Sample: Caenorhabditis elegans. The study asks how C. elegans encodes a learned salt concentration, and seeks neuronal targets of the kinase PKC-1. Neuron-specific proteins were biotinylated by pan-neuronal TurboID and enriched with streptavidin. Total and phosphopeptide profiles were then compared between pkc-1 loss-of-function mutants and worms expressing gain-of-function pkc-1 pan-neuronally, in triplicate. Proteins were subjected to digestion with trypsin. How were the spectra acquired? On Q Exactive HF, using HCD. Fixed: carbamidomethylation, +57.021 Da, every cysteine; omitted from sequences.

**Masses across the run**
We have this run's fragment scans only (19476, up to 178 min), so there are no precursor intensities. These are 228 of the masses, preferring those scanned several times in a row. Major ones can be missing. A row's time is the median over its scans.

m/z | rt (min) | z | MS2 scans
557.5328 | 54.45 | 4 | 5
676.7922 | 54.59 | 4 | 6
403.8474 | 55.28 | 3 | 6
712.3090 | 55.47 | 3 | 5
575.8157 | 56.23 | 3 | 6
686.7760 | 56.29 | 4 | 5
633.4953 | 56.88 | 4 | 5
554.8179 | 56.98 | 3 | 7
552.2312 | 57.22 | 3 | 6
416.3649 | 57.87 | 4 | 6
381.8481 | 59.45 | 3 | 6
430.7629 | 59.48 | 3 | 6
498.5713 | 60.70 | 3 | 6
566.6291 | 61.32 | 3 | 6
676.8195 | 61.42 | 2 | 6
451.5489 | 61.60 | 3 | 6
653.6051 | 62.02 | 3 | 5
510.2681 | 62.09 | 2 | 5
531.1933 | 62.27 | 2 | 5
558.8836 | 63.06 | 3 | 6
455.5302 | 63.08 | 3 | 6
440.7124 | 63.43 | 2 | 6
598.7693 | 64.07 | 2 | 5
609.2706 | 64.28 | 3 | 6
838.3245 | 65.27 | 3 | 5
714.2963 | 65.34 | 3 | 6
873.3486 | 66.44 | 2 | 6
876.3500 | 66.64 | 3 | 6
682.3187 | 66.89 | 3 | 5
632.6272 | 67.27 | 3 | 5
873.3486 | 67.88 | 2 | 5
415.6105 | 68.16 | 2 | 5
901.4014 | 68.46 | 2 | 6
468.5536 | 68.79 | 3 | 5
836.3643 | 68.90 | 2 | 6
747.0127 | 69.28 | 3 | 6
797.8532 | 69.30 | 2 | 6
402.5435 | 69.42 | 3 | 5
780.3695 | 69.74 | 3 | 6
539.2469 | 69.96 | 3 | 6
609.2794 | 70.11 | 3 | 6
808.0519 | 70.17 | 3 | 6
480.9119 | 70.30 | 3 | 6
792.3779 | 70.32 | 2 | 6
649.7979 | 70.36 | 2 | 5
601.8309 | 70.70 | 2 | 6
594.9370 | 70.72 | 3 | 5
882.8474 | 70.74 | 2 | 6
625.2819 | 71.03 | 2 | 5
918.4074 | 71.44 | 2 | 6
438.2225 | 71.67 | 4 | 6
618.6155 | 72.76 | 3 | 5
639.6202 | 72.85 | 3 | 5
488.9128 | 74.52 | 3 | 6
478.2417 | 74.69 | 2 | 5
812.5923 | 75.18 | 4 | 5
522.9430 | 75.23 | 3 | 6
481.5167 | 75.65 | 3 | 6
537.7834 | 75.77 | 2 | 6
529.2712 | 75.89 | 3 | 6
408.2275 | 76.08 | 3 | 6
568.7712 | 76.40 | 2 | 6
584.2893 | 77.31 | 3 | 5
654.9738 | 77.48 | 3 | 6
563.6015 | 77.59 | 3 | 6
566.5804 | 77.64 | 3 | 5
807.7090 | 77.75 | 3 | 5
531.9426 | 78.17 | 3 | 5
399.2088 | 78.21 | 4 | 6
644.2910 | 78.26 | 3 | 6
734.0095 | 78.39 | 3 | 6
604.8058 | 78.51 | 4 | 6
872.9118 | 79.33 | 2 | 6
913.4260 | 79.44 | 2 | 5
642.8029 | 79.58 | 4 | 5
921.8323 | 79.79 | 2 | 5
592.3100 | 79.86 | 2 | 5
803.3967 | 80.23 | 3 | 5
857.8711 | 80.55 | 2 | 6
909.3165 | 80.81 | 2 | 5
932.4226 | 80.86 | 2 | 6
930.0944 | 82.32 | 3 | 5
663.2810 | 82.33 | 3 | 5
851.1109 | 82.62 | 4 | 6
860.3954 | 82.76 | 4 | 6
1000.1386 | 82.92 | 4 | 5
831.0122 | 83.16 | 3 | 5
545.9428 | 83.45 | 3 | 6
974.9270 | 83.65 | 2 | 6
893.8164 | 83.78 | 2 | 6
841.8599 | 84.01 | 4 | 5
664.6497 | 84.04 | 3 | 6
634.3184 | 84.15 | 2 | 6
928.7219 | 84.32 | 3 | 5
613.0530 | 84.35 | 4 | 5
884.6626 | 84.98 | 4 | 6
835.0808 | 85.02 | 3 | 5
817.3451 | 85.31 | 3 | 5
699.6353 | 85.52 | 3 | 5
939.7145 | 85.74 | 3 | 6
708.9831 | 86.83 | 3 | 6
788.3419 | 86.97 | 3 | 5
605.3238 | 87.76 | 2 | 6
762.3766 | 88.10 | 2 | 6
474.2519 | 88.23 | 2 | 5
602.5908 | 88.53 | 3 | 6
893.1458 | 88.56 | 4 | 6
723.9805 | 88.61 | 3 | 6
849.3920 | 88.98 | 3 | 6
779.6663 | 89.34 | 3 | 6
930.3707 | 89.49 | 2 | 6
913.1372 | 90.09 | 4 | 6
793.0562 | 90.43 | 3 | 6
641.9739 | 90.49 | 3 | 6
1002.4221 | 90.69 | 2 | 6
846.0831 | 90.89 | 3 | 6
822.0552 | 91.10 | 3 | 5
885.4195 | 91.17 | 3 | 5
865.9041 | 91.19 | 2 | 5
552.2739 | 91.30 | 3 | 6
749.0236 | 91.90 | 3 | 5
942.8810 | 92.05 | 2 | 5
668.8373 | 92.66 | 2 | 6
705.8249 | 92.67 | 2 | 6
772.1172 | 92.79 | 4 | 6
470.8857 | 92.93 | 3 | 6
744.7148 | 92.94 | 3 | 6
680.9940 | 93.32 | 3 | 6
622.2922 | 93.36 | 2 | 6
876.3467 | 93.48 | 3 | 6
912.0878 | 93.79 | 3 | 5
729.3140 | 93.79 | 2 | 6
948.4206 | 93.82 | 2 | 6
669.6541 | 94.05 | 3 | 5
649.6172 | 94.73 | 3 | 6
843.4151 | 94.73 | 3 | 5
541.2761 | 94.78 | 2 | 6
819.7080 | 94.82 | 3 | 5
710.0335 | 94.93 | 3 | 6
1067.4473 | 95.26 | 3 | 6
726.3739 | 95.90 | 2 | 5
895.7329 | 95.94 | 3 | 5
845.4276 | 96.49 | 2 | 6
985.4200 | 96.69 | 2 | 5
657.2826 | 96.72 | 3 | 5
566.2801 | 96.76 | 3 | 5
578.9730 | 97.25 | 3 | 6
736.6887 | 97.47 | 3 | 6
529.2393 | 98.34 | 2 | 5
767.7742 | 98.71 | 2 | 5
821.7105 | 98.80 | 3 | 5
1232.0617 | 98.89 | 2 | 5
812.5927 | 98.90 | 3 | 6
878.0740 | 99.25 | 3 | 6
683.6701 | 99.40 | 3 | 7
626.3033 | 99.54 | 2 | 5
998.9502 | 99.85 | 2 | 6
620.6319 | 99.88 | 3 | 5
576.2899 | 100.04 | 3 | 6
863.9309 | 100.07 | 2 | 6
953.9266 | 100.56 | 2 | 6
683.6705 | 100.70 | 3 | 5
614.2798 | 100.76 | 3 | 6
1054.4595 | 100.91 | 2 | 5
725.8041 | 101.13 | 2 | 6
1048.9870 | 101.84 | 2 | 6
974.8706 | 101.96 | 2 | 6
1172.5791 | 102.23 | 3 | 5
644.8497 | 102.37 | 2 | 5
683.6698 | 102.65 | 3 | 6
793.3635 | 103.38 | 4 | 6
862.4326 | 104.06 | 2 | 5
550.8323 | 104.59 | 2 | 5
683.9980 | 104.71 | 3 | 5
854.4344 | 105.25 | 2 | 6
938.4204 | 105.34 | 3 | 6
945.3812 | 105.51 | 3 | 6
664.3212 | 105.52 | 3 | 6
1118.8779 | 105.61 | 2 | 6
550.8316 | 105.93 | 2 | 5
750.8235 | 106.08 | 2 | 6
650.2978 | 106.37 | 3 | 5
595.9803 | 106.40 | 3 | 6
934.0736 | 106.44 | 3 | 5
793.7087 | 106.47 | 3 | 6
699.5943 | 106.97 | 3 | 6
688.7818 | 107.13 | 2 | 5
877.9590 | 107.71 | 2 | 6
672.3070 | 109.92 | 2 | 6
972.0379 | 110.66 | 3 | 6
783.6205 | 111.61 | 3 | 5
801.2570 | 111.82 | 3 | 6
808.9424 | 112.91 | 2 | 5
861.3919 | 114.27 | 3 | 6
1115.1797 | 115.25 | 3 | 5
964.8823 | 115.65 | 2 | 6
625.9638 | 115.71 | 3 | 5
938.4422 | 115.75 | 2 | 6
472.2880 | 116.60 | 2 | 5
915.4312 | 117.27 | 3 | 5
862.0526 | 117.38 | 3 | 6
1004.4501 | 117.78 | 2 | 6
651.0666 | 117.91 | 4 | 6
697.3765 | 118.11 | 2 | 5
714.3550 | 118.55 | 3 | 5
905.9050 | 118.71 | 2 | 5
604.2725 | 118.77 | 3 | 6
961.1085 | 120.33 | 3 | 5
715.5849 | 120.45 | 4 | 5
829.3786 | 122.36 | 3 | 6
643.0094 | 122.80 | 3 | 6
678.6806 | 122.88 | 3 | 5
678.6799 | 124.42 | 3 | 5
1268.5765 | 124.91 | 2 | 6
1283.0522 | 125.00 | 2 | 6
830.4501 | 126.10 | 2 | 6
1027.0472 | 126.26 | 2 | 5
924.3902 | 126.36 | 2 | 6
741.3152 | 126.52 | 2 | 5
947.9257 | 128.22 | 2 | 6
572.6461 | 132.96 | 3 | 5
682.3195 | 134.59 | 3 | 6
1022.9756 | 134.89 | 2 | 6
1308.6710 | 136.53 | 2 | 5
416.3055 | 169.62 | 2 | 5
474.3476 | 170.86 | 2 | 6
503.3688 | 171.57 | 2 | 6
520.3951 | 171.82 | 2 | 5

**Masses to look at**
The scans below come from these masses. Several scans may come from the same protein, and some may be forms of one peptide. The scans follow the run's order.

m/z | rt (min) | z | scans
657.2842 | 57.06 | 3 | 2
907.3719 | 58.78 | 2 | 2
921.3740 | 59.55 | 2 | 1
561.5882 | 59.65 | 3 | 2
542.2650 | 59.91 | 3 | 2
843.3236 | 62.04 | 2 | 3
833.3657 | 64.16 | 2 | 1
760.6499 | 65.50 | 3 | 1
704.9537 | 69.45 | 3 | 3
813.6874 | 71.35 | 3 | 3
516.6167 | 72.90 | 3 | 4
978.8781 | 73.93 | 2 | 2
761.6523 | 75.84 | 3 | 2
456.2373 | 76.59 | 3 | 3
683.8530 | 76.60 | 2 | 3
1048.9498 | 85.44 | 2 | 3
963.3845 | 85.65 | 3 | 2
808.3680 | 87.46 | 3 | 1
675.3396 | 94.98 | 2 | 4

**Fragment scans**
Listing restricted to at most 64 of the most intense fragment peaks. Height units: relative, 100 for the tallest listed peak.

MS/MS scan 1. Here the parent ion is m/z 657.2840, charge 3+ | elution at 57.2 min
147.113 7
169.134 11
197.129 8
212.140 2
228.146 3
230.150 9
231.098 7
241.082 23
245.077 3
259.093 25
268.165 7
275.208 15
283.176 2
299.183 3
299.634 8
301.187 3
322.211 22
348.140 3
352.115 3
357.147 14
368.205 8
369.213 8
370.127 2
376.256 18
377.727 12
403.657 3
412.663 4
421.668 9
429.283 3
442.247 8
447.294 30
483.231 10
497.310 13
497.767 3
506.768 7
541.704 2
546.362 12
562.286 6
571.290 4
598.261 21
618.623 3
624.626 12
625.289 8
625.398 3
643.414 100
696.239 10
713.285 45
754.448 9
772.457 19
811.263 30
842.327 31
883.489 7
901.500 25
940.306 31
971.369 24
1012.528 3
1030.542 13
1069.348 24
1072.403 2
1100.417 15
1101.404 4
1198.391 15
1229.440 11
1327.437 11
Proposed peptides:
1. RAAS(ph)DDDEEEEPVATKK, probability 0.99
Protein: Chromo domain-containing protein (cec-5, Q19973)
Annotated peaks:
- 147.113: y(1)
- 169.134: internal-PV-CO
- 197.129: internal-PV
- 212.140: internal-TK-H2O
- 228.146: b(2)
- 230.150: internal-TK
- 231.098: internal-EE-CO
- 241.082: internal-EE-H2O
- 245.077: internal-DE
- 259.093: internal-EE
- 268.165: internal-PVA
- 275.208: y(2)
- 283.176: internal-ATK-H2O
- 299.183: b(3)
- 299.634: b(6)-H3PO4²⁺
- 301.187: internal-ATK
- 322.211: y(6)²⁺
- 357.147: b(7)-H3PO4²⁺
- 368.205: b(4)-H3PO4
- 369.213: internal-PVAT
- 376.256: y(3)
- 377.727: y(7)-H2O²⁺
- 421.668: b(8)-H3PO4²⁺
- 429.283: y(4)-H2O
- 442.247: y(8)-H2O²⁺
- 447.294: y(4)
- 483.231: b(5)-H3PO4
- 497.310: internal-PVATK
- 506.768: y(9)-H2O²⁺
- 546.362: y(5)
- 571.290: y(10)-H2O²⁺
- 598.261: b(6)-H3PO4
- 624.626: parent-H3PO4³⁺
- 625.398: y(6)-H2O
- 643.414: y(6)
- 696.239: b(6)
- 713.285: b(7)-H3PO4
- 754.448: y(7)-H2O
- 772.457: y(7)
- 811.263: b(7)
- 842.327: b(8)-H3PO4
- 883.489: y(8)-H2O
- 901.500: y(8)
- 940.306: b(8)
- 971.369: b(9)-H3PO4
- 1012.528: y(9)-H2O
- 1030.542: y(9)
- 1069.348: b(9)
- 1100.417: b(10)-H3PO4
- 1198.391: b(10)
- 1327.437: b(11)

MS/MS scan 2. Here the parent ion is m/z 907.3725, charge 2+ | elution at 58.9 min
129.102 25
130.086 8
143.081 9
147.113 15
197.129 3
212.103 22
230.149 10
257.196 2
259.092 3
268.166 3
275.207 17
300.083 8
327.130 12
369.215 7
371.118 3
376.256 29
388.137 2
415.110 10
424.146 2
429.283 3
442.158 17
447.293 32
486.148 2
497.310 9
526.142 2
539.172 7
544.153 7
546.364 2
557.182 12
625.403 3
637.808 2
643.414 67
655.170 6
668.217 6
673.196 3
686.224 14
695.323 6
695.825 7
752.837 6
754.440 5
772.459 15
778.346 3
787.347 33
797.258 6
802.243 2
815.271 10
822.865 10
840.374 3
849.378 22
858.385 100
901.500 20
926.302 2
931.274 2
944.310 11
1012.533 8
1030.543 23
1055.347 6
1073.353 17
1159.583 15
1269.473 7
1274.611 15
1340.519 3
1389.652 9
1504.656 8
Relative to scan 1, this peptide measures about 156.10 Da lighter. The peaks in common include that scan's y(2), y(3), y(4), y(5), y(6), y(7), y(8) and y(9). Shifted by that mass: that scan's b(3) to 143.081 (b(2) here).
Proposed peptides:
1. AAS(ph)DDDEEEEPVATKK, probability 0.99
Protein: Chromo domain-containing protein (cec-5, Q19973)
Annotated peaks:
- 129.102: y(1)-H2O
- 130.086: y(1)-NH3
- 143.081: b(2)
- 147.113: y(1)
- 197.129: internal-PV
- 212.103: b(3)-H3PO4
- 230.149: internal-TK
- 257.196: y(2)-H2O
- 259.092: internal-EE
- 268.166: internal-PVA
- 275.207: y(2)
- 327.130: b(4)-H3PO4
- 369.215: internal-PVAT
- 376.256: y(3)
- 388.137: internal-EEE
- 429.283: y(4)-H2O
- 442.158: b(5)-H3PO4
- 447.293: y(4)
- 497.310: internal-PVATK
- 546.364: y(5)
- 557.182: b(6)-H3PO4
- 625.403: y(6)-H2O
- 637.808: y(11)²⁺
- 643.414: y(6)
- 686.224: b(7)-H3PO4
- 695.323: y(12)²⁺
- 695.825: y(12)²⁺ M+1
- 752.837: y(13)²⁺
- 754.440: y(7)-H2O
- 772.459: y(7)
- 787.347: y(14)-H3PO4²⁺
- 815.271: b(8)-H3PO4
- 822.865: y(15)-H3PO4²⁺
- 858.385: parent-H3PO4²⁺
- 901.500: y(8)
- 944.310: b(9)-H3PO4
- 1012.533: y(9)-H2O
- 1030.543: y(9)
- 1073.353: b(10)-H3PO4
- 1159.583: y(10)
- 1269.473: b(12)-H3PO4
- 1274.611: y(11)
- 1340.519: b(13)-H3PO4
- 1504.656: y(13)

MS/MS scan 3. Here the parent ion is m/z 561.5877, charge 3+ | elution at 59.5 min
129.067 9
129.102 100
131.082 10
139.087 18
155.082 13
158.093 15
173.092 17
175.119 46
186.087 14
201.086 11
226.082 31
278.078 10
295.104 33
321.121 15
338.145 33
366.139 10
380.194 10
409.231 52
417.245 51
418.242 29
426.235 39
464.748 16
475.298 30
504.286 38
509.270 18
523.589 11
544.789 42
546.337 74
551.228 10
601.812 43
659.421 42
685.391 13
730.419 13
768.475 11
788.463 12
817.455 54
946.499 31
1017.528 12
Proposed peptides:
1. QNS(ph)ANAAESGQKLER, probability 0.99
Protein: Tyrosine decarboxylase (tdc-1, Q95ZS2)
Annotated peaks:
- 158.093: y(1)-NH3
- 173.092: internal-AE-CO
- 175.119: y(1)
- 186.087: internal-AN
- 201.086: internal-AE
- 226.082: b(2)-NH3
- 409.231: y(7)²⁺
- 417.245: y(3)
- 464.748: y(8)-H2O²⁺
- 509.270: y(9)²⁺
- 544.789: y(10)²⁺
- 601.812: y(11)²⁺
- 730.419: y(6)
- 817.455: y(7)
- 946.499: y(8)
- 1017.528: y(9)

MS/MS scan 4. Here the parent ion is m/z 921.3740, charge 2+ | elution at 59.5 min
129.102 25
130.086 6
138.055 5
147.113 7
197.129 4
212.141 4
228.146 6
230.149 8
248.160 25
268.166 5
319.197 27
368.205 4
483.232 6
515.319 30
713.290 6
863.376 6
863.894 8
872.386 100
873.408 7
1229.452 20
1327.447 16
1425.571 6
Against scan 1, the neutral mass is about 128.10 Da lighter. The peaks in common include that scan's b(2) and y(1). Shifted by that mass: scan 1's y(3) to 248.160 (y(2) here), y(4) to 319.197 (y(3) here), y(6) to 515.319 (y(5) here).
Proposed peptides:
1. RAAS(ph)DDDEEEEPVATK, probability 0.99
Protein: Chromo domain-containing protein (cec-5, Q19973)
Annotated peaks:
- 129.102: y(1)-H2O
- 130.086: y(1)-NH3
- 147.113: y(1)
- 197.129: internal-PV
- 228.146: b(2)
- 230.149: y(2)-H2O
- 248.160: y(2)
- 268.166: internal-PVA
- 319.197: y(3)
- 368.205: b(4)-H3PO4
- 483.232: b(5)-H3PO4
- 515.319: y(5)
- 713.290: b(7)-H3PO4
- 872.386: parent-H3PO4²⁺
- 1229.452: b(11)-H3PO4
- 1425.571: b(13)-H3PO4

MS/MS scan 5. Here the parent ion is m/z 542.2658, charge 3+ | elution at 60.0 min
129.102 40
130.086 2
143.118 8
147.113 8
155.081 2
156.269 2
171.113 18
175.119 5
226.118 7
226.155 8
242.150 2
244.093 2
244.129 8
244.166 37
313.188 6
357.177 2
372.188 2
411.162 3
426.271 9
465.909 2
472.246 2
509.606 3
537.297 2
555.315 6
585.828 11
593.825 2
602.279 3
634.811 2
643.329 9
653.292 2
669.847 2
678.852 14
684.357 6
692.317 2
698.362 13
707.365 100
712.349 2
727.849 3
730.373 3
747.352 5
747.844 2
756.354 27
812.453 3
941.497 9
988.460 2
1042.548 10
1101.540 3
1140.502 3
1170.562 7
Proposed peptides:
1. IGADKTEKEEIS(ph)PK, probability 0.99
Protein: Uncharacterized protein (CELE_Y53C10A.6, A5HWA4)
Annotated peaks:
- 129.102: y(1)-H2O
- 130.086: y(1)-NH3
- 143.118: a(2)
- 147.113: y(1)
- 171.113: b(2)
- 226.155: y(2)-H2O
- 242.150: b(3)
- 244.093: internal-GAD
- 244.129: internal-DK
- 244.166: y(2)
- 313.188: y(3)-H3PO4
- 357.177: b(4)
- 372.188: internal-GADK
- 411.162: y(3)
- 426.271: y(4)-H3PO4
- 509.606: parent-H3PO4³⁺
- 555.315: y(5)-H3PO4
- 585.828: y(10)-H3PO4²⁺
- 634.811: y(10)²⁺
- 643.329: y(11)-H3PO4²⁺
- 653.292: y(5)
- 678.852: y(12)-H3PO4²⁺
- 684.357: y(6)-H3PO4
- 692.317: y(11)²⁺
- 707.365: y(13)-H3PO4²⁺
- 727.849: y(12)²⁺
- 747.352: y(13)-H2O²⁺
- 747.844: y(13)-NH3²⁺
- 756.354: y(13)²⁺
- 812.453: y(7)-H3PO4
- 941.497: y(8)-H3PO4
- 1042.548: y(9)-H3PO4
- 1101.540: b(10)

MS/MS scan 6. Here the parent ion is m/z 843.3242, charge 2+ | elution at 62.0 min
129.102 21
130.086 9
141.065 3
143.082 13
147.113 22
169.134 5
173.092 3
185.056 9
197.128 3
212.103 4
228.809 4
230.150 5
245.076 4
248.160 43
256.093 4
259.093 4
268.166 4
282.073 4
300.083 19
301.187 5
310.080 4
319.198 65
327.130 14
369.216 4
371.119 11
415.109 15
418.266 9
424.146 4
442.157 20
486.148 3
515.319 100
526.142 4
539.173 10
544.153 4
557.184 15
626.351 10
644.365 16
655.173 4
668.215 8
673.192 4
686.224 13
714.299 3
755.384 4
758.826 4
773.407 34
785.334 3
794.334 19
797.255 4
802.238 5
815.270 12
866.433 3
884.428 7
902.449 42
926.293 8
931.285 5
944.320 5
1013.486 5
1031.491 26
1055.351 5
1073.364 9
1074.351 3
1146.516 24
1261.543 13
Relative to scan 2, this peptide measures about 128.10 Da lighter. The peaks in common include that scan's b(2) and y(1). Moved by the same mass: that scan's y(3) to 248.160 (y(2) here), y(4) to 319.198 (y(3) here), y(5) to 418.266 (y(4) here), y(6) to 515.319 (y(5) here), y(7) to 644.365 (y(6) here).
Proposed peptides:
1. AAS(ph)DDDEEEEPVATK, probability 0.99
Protein: Chromo domain-containing protein (cec-5, Q19973)
Annotated peaks:
- 129.102: y(1)-H2O
- 130.086: y(1)-NH3
- 143.082: b(2)
- 147.113: y(1)
- 169.134: internal-PV-CO
- 173.092: internal-AT
- 197.128: internal-PV
- 212.103: b(3)-H3PO4
- 230.150: y(2)-H2O
- 245.076: internal-DE
- 248.160: y(2)
- 259.093: internal-EE
- 268.166: internal-PVA
- 301.187: y(3)-H2O
- 310.080: b(3)
- 319.198: y(3)
- 327.130: b(4)-H3PO4
- 369.216: internal-PVAT
- 418.266: y(4)
- 442.157: b(5)-H3PO4
- 515.319: y(5)
- 557.184: b(6)-H3PO4
- 626.351: y(6)-H2O
- 644.365: y(6)
- 686.224: b(7)-H3PO4
- 758.826: y(14)-H3PO4²⁺
- 773.407: y(7)
- 794.334: parent-H3PO4²⁺
- 815.270: b(8)-H3PO4
- 884.428: y(8)-H2O
- 902.449: y(8)
- 944.320: b(9)-H3PO4
- 1013.486: y(9)-H2O
- 1031.491: y(9)
- 1073.364: b(10)-H3PO4
- 1146.516: y(10)
- 1261.543: y(11)

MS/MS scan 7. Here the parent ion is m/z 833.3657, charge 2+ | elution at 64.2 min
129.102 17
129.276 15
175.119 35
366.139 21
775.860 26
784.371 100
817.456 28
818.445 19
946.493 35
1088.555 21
Relative to scan 3, this peptide measures about 17.02 Da lighter. The peaks in common include that scan's y(1), y(7) and y(8).
Proposed peptides:
1. (pyro)-QNS(ph)ANAAESGQKLER, probability 0.90
Protein: Tyrosine decarboxylase (tdc-1, Q95ZS2)
Annotated peaks:
- 175.119: y(1)
- 366.139: b(4)-H3PO4
- 784.371: parent-H3PO4²⁺
- 817.456: y(7)
- 946.493: y(8)
- 1088.555: y(10)

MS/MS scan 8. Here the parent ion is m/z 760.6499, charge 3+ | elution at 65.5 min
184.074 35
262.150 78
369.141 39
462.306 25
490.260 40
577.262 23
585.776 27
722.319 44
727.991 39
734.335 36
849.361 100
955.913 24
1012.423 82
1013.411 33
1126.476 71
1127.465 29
Proposed peptides:
1. ASIDDRSS(ph)NKNYDEDVESR, probability 0.45
2. ASIDDRS(ph)SNKNYDEDVESR, probability 0.40
Protein: BTB domain-containing protein (kvs-5, U4PLR3)
Annotated peaks (top candidate):
- 262.150: y(2)
- 490.260: y(4)
- 585.776: b(11)-H3PO4²⁺
- 727.991: parent-H3PO4³⁺
- 734.335: y(6)
- 849.361: y(7)
- 955.913: y(16)-H3PO4²⁺
- 1012.423: y(8)
- 1126.476: y(9)

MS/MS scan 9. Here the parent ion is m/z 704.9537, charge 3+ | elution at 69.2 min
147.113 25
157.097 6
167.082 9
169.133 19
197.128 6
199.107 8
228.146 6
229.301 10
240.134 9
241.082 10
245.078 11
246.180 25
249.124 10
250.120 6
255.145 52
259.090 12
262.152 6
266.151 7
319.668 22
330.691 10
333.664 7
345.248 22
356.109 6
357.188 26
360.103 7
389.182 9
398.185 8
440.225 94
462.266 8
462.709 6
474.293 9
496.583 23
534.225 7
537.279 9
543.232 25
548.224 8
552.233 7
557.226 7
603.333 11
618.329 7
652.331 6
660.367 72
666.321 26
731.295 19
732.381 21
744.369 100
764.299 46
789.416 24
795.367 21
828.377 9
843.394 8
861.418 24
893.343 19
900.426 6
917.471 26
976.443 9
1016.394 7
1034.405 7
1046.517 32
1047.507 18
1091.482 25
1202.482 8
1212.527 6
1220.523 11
Proposed peptides:
1. RAET(ph)PEEEDDEEEEVVK, probability 0.99
Protein: Chromo domain-containing protein (cec-5, Q19973)
Annotated peaks:
- 147.113: y(1)
- 228.146: b(2)
- 245.078: internal-ED
- 246.180: y(2)
- 333.664: b(6)-H3PO4²⁺
- 345.248: y(3)
- 357.188: b(3)
- 360.103: internal-EDD
- 398.185: b(7)-H3PO4²⁺
- 440.225: b(4)-H3PO4
- 462.709: b(8)-H3PO4²⁺
- 474.293: y(4)
- 537.279: b(5)-H3PO4
- 603.333: y(5)
- 666.321: b(6)-H3PO4
- 731.295: y(12)-NH3²⁺
- 732.381: y(6)
- 764.299: b(6)
- 795.367: b(7)-H3PO4
- 843.394: y(7)-H2O
- 861.418: y(7)
- 893.343: b(7)
- 976.443: y(8)
- 1091.482: y(9)
- 1202.482: y(10)-H2O
- 1220.523: y(10)

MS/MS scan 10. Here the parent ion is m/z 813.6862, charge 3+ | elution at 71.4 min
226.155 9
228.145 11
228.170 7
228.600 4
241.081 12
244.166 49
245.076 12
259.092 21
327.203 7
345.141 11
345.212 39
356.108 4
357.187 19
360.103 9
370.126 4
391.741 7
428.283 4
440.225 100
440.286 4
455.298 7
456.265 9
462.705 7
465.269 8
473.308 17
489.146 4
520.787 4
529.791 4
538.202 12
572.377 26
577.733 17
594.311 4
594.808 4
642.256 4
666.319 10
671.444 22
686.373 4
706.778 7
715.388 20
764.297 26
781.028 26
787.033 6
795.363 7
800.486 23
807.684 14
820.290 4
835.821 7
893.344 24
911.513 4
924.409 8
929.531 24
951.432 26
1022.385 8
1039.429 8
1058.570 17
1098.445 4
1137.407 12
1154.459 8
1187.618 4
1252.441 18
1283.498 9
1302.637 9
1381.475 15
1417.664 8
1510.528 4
Relative to scan 9, this peptide measures about 326.20 Da heavier. Recurring here: scan 9's b(2), b(3), b(6) and b(7). Shifted by that mass: that scan's y(1) to 473.308 (y(4) here), y(2) to 572.377 (y(5) here), y(3) to 671.444 (y(6) here), y(4) to 800.486 (y(7) here), y(5) to 929.531 (y(8) here).
Proposed peptides:
1. RAET(ph)PEEEDDEEEEVVKTPK, probability 0.99
Protein: Chromo domain-containing protein (cec-5, Q19973)
Annotated peaks:
- 226.155: y(2)-H2O
- 228.145: b(2)
- 228.170: internal-VK
- 241.081: internal-EE-H2O
- 244.166: y(2)
- 245.076: internal-ED
- 259.092: internal-EE
- 327.203: y(3)-H2O
- 345.212: y(3)
- 357.187: b(3)
- 360.103: internal-EDD
- 391.741: y(7)-H2O²⁺
- 428.283: internal-VVKT
- 440.225: b(4)-H3PO4
- 455.298: y(4)-H2O
- 456.265: y(8)-H2O²⁺
- 462.705: b(8)-H3PO4²⁺
- 465.269: y(8)²⁺
- 473.308: y(4)
- 489.146: internal-EEDD
- 520.787: y(9)-H2O²⁺
- 529.791: y(9)²⁺
- 538.202: b(4)
- 572.377: y(5)
- 577.733: b(10)-H3PO4²⁺
- 594.311: y(10)²⁺
- 594.808: y(10)²⁺ M+1
- 642.256: b(11)-H3PO4²⁺
- 666.319: b(6)-H3PO4
- 671.444: y(6)
- 706.778: b(12)-H3PO4²⁺
- 764.297: b(6)
- 781.028: parent-H3PO4³⁺
- 795.363: b(7)-H3PO4
- 800.486: y(7)
- 807.684: parent-H2O³⁺
- 820.290: b(13)²⁺
- 835.821: b(14)-H3PO4²⁺
- 893.344: b(7)
- 911.513: y(8)-H2O
- 924.409: b(8)-H3PO4
- 929.531: y(8)
- 951.432: y(16)²⁺
- 1022.385: b(8)
- 1039.429: b(9)-H3PO4
- 1058.570: y(9)
- 1098.445: b(18)²⁺
- 1137.407: b(9)
- 1154.459: b(10)-H3PO4
- 1187.618: y(10)
- 1252.441: b(10)
- 1283.498: b(11)-H3PO4
- 1302.637: y(11)
- 1381.475: b(11)
- 1417.664: y(12)
- 1510.528: b(12)

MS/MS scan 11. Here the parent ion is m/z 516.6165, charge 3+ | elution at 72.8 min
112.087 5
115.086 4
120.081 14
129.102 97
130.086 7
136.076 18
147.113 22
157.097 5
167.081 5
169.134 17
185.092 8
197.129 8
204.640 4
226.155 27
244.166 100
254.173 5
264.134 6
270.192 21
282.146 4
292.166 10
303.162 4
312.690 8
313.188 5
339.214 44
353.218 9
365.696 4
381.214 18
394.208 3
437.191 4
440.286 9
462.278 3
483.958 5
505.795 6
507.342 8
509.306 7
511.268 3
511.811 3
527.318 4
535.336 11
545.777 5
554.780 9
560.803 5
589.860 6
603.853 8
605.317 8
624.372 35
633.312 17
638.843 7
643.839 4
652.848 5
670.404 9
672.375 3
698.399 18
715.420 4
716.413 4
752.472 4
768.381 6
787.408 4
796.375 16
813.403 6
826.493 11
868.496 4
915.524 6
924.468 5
Proposed peptides:
1. RLS(ph)PVYKPSPVPK, probability 0.99
Protein: LEM protein 2 (lem-2, Q9XTB5)
Annotated peaks:
- 112.087: Imm-R-NH3
- 129.102: y(1)-H2O
- 130.086: y(1)-NH3
- 136.076: Imm-Y
- 147.113: y(1)
- 157.097: internal-PS-CO
- 167.081: internal-PS-H2O
- 169.134: internal-PV-CO
- 185.092: internal-PS
- 197.129: internal-PV
- 226.155: y(2)-H2O
- 244.166: y(2)
- 264.134: internal-PSP-H2O
- 270.192: b(2)
- 282.146: internal-PSP
- 292.166: internal-YK
- 312.690: y(6)²⁺
- 313.188: internal-KPS
- 339.214: b(3)-H3PO4
- 381.214: internal-PSPV
- 437.191: b(3)
- 440.286: y(4)
- 462.278: b(8)-H3PO4²⁺
- 483.958: parent-H3PO4³⁺
- 505.795: b(9)-H3PO4²⁺
- 509.306: y(5)-H2O
- 511.268: b(8)²⁺
- 527.318: y(5)
- 535.336: b(5)-H3PO4
- 545.777: b(9)-H2O²⁺
- 554.780: b(9)²⁺
- 603.853: b(11)-H3PO4²⁺
- 605.317: a(5)
- 624.372: y(6)
- 633.312: b(5)
- 643.839: b(11)-H2O²⁺
- 652.848: b(11)²⁺
- 672.375: internal-PVYKPS
- 698.399: b(6)-H3PO4
- 752.472: y(7)
- 768.381: a(6)
- 796.375: b(6)
- 826.493: b(7)-H3PO4
- 915.524: y(8)
- 924.468: b(7)

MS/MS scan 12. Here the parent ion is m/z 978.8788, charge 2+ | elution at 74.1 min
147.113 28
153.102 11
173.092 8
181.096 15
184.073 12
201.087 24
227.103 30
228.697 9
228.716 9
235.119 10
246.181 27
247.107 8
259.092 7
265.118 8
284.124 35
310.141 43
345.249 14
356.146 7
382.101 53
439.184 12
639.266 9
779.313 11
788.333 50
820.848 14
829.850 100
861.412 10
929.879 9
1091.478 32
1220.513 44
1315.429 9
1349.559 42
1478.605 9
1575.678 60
Relative to scan 9, the neutral mass is about 156.10 Da lighter. The peaks in common include scan 9's y(1), y(2), y(3), y(7), y(9) and y(10). Moved by the same mass: that scan's b(3) to 201.087 (b(2) here).
Proposed peptides:
1. AET(ph)PEEEDDEEEEVVK, probability 0.99
Protein: Chromo domain-containing protein (cec-5, Q19973)
Annotated peaks:
- 147.113: y(1)
- 173.092: a(2)
- 201.087: b(2)
- 227.103: internal-PE
- 246.181: y(2)
- 259.092: internal-EE
- 284.124: b(3)-H3PO4
- 345.249: y(3)
- 356.146: internal-PEE
- 382.101: b(3)
- 639.266: b(6)-H3PO4
- 788.333: y(13)²⁺
- 829.850: y(14)-H3PO4²⁺
- 861.412: y(7)
- 929.879: parent-H3PO4²⁺
- 1091.478: y(9)
- 1220.513: y(10)
- 1349.559: y(11)
- 1478.605: y(12)

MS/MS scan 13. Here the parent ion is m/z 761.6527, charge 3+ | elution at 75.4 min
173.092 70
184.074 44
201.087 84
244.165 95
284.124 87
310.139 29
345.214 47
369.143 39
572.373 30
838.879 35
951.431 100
Against scan 10, the neutral mass is about 156.10 Da lighter. Recurring here: scan 10's y(2), y(3), y(5) and y(16)²⁺. Moved by the same mass: scan 10's b(3) to 201.087 (b(2) here).
Proposed peptides:
1. AET(ph)PEEEDDEEEEVVKTPK, probability 0.90
Protein: Chromo domain-containing protein (cec-5, Q19973)
Annotated peaks:
- 173.092: a(2)
- 201.087: b(2)
- 244.165: y(2)
- 284.124: b(3)-H3PO4
- 345.214: y(3)
- 572.373: y(5)
- 951.431: y(16)²⁺

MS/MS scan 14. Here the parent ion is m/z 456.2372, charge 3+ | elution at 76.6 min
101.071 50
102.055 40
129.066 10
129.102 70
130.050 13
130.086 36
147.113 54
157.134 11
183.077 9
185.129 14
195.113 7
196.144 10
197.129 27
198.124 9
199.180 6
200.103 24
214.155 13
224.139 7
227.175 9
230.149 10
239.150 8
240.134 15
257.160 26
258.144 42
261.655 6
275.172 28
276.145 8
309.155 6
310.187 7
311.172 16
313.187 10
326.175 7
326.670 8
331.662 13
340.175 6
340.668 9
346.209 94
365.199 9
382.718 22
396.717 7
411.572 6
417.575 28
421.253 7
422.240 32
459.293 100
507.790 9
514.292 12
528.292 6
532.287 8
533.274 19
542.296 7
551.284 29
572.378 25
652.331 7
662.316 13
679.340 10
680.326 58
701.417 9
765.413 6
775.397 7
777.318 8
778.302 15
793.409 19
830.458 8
Proposed peptides:
1. QLS(ph)KEEILAQK, probability 0.99
Protein: Tyrosine decarboxylase (tdc-1, Q95ZS2)
Annotated peaks:
- 101.071: a(1)
- 102.055: Imm-E
- 129.102: y(1)-H2O
- 130.086: y(1)-NH3
- 147.113: y(1)
- 157.134: internal-LA-CO
- 185.129: internal-LA
- 199.180: internal-IL-CO
- 200.103: internal-AQ
- 214.155: a(2)
- 224.139: b(2)-H2O
- 227.175: internal-IL
- 230.149: y(4)²⁺
- 257.160: y(2)-H2O
- 258.144: y(2)-NH3
- 275.172: y(2)
- 311.172: b(3)-H3PO4
- 313.187: internal-LAQ
- 346.209: y(3)
- 459.293: y(4)
- 514.292: y(9)-H3PO4²⁺
- 572.378: y(5)
- 701.417: y(6)
- 777.318: b(6)-H2O
- 778.302: b(6)-NH3
- 830.458: y(7)

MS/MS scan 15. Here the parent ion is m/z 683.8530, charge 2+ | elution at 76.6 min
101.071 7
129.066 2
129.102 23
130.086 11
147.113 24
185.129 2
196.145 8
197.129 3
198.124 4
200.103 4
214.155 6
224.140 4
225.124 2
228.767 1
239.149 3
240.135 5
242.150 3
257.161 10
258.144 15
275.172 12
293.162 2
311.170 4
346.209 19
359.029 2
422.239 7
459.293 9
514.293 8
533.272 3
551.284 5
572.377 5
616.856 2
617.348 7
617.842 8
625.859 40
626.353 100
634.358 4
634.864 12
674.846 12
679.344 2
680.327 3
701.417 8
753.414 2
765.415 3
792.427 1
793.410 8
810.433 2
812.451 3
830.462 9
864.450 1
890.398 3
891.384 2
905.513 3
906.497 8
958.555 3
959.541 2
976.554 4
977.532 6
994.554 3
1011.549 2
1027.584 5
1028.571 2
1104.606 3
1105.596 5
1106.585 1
The same neutral mass as scan 14, in a different charge state and at about the same time. Recurring here: scan 14's y(1), y(2), y(3), y(4), y(5), y(6) and y(7).
Proposed peptides:
1. QLS(ph)KEEILAQK, probability 0.99
Protein: Tyrosine decarboxylase (tdc-1, Q95ZS2)
Annotated peaks:
- 101.071: a(1)
- 129.102: y(1)-H2O
- 130.086: y(1)-NH3
- 147.113: y(1)
- 214.155: a(2)
- 224.140: b(2)-H2O
- 225.124: b(2)-NH3
- 242.150: b(2)
- 257.161: y(2)-H2O
- 258.144: y(2)-NH3
- 275.172: y(2)
- 311.170: b(3)-H3PO4
- 346.209: y(3)
- 459.293: y(4)
- 514.293: y(9)-H3PO4²⁺
- 572.377: y(5)
- 634.864: parent-H3PO4²⁺
- 674.846: parent-H2O²⁺
- 701.417: y(6)
- 810.433: b(7)-H3PO4
- 812.451: y(7)-H2O
- 830.462: y(7)
- 890.398: b(7)-H2O
- 891.384: b(7)-NH3
- 958.555: y(8)
- 994.554: b(9)-H3PO4
- 1027.584: y(9)-H3PO4

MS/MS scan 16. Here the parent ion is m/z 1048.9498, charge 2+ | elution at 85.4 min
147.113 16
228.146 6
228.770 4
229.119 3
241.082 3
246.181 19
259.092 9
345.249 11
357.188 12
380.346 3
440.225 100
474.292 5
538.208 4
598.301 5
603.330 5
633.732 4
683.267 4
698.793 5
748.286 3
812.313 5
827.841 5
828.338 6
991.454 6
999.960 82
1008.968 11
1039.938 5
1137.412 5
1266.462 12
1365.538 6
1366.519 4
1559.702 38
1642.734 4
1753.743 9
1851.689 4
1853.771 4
Proposed peptides:
1. RAET(ph)PEEEDEVEEEVVK, probability 0.99
Protein: Chromo domain-containing protein (cec-5, Q19973)
Annotated peaks:
- 147.113: y(1)
- 228.146: b(2)
- 229.119: internal-EV
- 241.082: internal-EE-H2O
- 246.181: y(2)
- 259.092: internal-EE
- 345.249: y(3)
- 357.188: b(3)
- 440.225: b(4)-H3PO4
- 474.292: y(4)
- 538.208: b(4)
- 603.330: y(5)
- 633.732: b(10)²⁺
- 683.267: b(11)²⁺
- 698.793: b(12)-H3PO4²⁺
- 812.313: b(13)²⁺
- 827.841: b(14)-H3PO4²⁺
- 828.338: b(14)-H3PO4²⁺ M+1
- 999.960: parent-H3PO4²⁺
- 1039.938: parent-H2O²⁺
- 1137.412: b(9)
- 1266.462: b(10)
- 1365.538: b(11)
- 1559.702: y(13)
- 1642.734: y(14)-H3PO4
- 1753.743: b(15)-H3PO4
- 1851.689: b(15)

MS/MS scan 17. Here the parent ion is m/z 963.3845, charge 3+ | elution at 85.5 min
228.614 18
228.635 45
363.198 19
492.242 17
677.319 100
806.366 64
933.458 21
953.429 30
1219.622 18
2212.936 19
Proposed peptides:
1. VLHDLGNT(ph)TGEEDDDDEFEGQETSR, probability 0.30
2. VLHDLGNTT(ph)GEEDDDDEFEGQETSR, probability 0.30
Protein: LEM protein 2 (lem-2, Q9XTB5), if the peptide is right
Annotated peaks (top candidate):
- 363.198: y(3)
- 492.242: y(4)
- 677.319: y(6)
- 806.366: y(7)
- 953.429: y(8)

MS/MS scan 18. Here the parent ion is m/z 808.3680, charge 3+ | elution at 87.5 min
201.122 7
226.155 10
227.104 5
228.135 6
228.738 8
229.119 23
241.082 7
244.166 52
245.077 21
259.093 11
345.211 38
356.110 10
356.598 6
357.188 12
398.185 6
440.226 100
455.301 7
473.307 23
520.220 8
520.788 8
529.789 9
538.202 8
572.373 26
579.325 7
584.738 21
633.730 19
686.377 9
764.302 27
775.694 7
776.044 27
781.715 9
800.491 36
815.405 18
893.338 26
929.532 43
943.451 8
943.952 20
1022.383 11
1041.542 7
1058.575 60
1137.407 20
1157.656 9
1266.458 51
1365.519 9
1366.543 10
Compared with scan 16, the neutral mass is about 326.20 Da heavier. Shared peaks include that scan's b(3), b(4), b(9), b(10), b(10)²⁺ and b(11). Moved by the same mass: that scan's y(1) to 473.307 (y(4) here), y(2) to 572.373 (y(5) here), y(4) to 800.491 (y(7) here), y(5) to 929.532 (y(8) here).
Proposed peptides:
1. RAET(ph)PEEEDEVEEEVVKTPK, probability 0.99
Protein: Chromo domain-containing protein (cec-5, Q19973)
Annotated peaks:
- 201.122: internal-EV-CO
- 226.155: y(2)-H2O
- 227.104: internal-PE
- 229.119: internal-EV
- 241.082: internal-EE-H2O
- 244.166: y(2)
- 245.077: internal-ED
- 259.093: internal-EE
- 345.211: y(3)
- 357.188: b(3)
- 398.185: b(7)-H3PO4²⁺
- 440.226: b(4)-H3PO4
- 455.301: y(4)-H2O
- 473.307: y(4)
- 520.220: b(9)-H3PO4²⁺
- 520.788: y(9)-H2O²⁺
- 529.789: y(9)²⁺
- 538.202: b(4)
- 572.373: y(5)
- 579.325: y(10)²⁺
- 584.738: b(10)-H3PO4²⁺
- 633.730: b(10)²⁺
- 764.302: b(6)
- 800.491: y(7)
- 893.338: b(7)
- 929.532: y(8)
- 943.451: y(16)²⁺
- 1022.383: b(8)
- 1041.542: y(9)-NH3
- 1058.575: y(9)
- 1137.407: b(9)
- 1157.656: y(10)
- 1266.458: b(10)
- 1365.519: b(11)

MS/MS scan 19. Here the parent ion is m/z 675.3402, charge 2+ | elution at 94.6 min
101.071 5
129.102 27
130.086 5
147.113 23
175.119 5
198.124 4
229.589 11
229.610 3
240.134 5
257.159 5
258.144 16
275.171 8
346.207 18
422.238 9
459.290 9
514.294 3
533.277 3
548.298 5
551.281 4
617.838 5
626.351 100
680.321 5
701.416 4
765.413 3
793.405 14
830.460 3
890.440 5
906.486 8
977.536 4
Against scan 14, this peptide measures about 17.02 Da lighter. The peaks in common include scan 14's y(1), y(2), y(3), y(4), y(6) and y(7).
Proposed peptides:
1. (pyro)-QLS(ph)KEEILAQK, probability 0.99
Protein: Tyrosine decarboxylase (tdc-1, Q95ZS2)
Annotated peaks:
- 101.071: Imm-Q
- 129.102: y(1)-H2O
- 130.086: y(1)-NH3
- 147.113: y(1)
- 257.159: y(2)-H2O
- 258.144: y(2)-NH3
- 275.171: y(2)
- 346.207: y(3)
- 422.238: b(4)-H3PO4
- 459.290: y(4)
- 514.294: y(9)-H3PO4²⁺
- 551.281: b(5)-H3PO4
- 626.351: parent-H3PO4²⁺
- 680.321: b(6)-H3PO4
- 701.416: y(6)
- 793.405: b(7)-H3PO4
- 830.460: y(7)
- 906.486: b(8)-H3PO4
- 977.536: b(9)-H3PO4

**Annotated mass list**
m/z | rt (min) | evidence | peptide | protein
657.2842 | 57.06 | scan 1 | RAAS(ph)DDDEEEEPVATKK | cec-5
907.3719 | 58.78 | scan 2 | AAS(ph)DDDEEEEPVATKK | cec-5
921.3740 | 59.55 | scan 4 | RAAS(ph)DDDEEEEPVATK | cec-5
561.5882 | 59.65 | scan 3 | QNS(ph)ANAAESGQKLER | tdc-1
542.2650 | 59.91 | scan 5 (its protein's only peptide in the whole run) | IGADKTEKEEIS(ph)PK | Uncharacterized protein (A5HWA4) (rests on one peptide)
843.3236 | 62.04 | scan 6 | AAS(ph)DDDEEEEPVATK | cec-5
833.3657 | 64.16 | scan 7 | (pyro)-QNS(ph)ANAAESGQKLER | tdc-1
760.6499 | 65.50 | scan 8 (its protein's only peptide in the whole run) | ASIDDRSS(ph)NKNYDEDVESR (site uncertain) | kvs-5 (rests on one peptide)
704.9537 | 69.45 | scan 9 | RAET(ph)PEEEDDEEEEVVK | cec-5
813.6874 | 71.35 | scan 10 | RAET(ph)PEEEDDEEEEVVKTPK | cec-5
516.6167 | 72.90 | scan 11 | RLS(ph)PVYKPSPVPK | lem-2
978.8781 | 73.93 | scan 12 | AET(ph)PEEEDDEEEEVVK | cec-5
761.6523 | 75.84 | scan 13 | AET(ph)PEEEDDEEEEVVKTPK | cec-5
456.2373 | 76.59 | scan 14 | QLS(ph)KEEILAQK | tdc-1
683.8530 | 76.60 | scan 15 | QLS(ph)KEEILAQK | tdc-1
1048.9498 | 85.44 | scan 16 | RAET(ph)PEEEDEVEEEVVK | cec-5
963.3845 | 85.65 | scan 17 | VLHDLGNT(ph)TGEEDDDDEFEGQETSR (only a guess) | lem-2, if the peptide is right
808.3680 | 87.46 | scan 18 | RAET(ph)PEEEDEVEEEVVKTPK | cec-5
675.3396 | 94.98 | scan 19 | (pyro)-QLS(ph)KEEILAQK | tdc-1

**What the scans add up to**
- Scans 1, 2, 4, 6, 9, 10, 12, 13, 16 and 18: 10 peptides of Chromo domain-containing protein (cec-5, Q19973). These scans cover residues 223-239, 245-264 and 271-290 of its 374 residues.
- Scans 3, 7, 14, 15 and 19: 2 peptides of Tyrosine decarboxylase (tdc-1, Q95ZS2). These scans cover residues 588-613 of its 705 residues.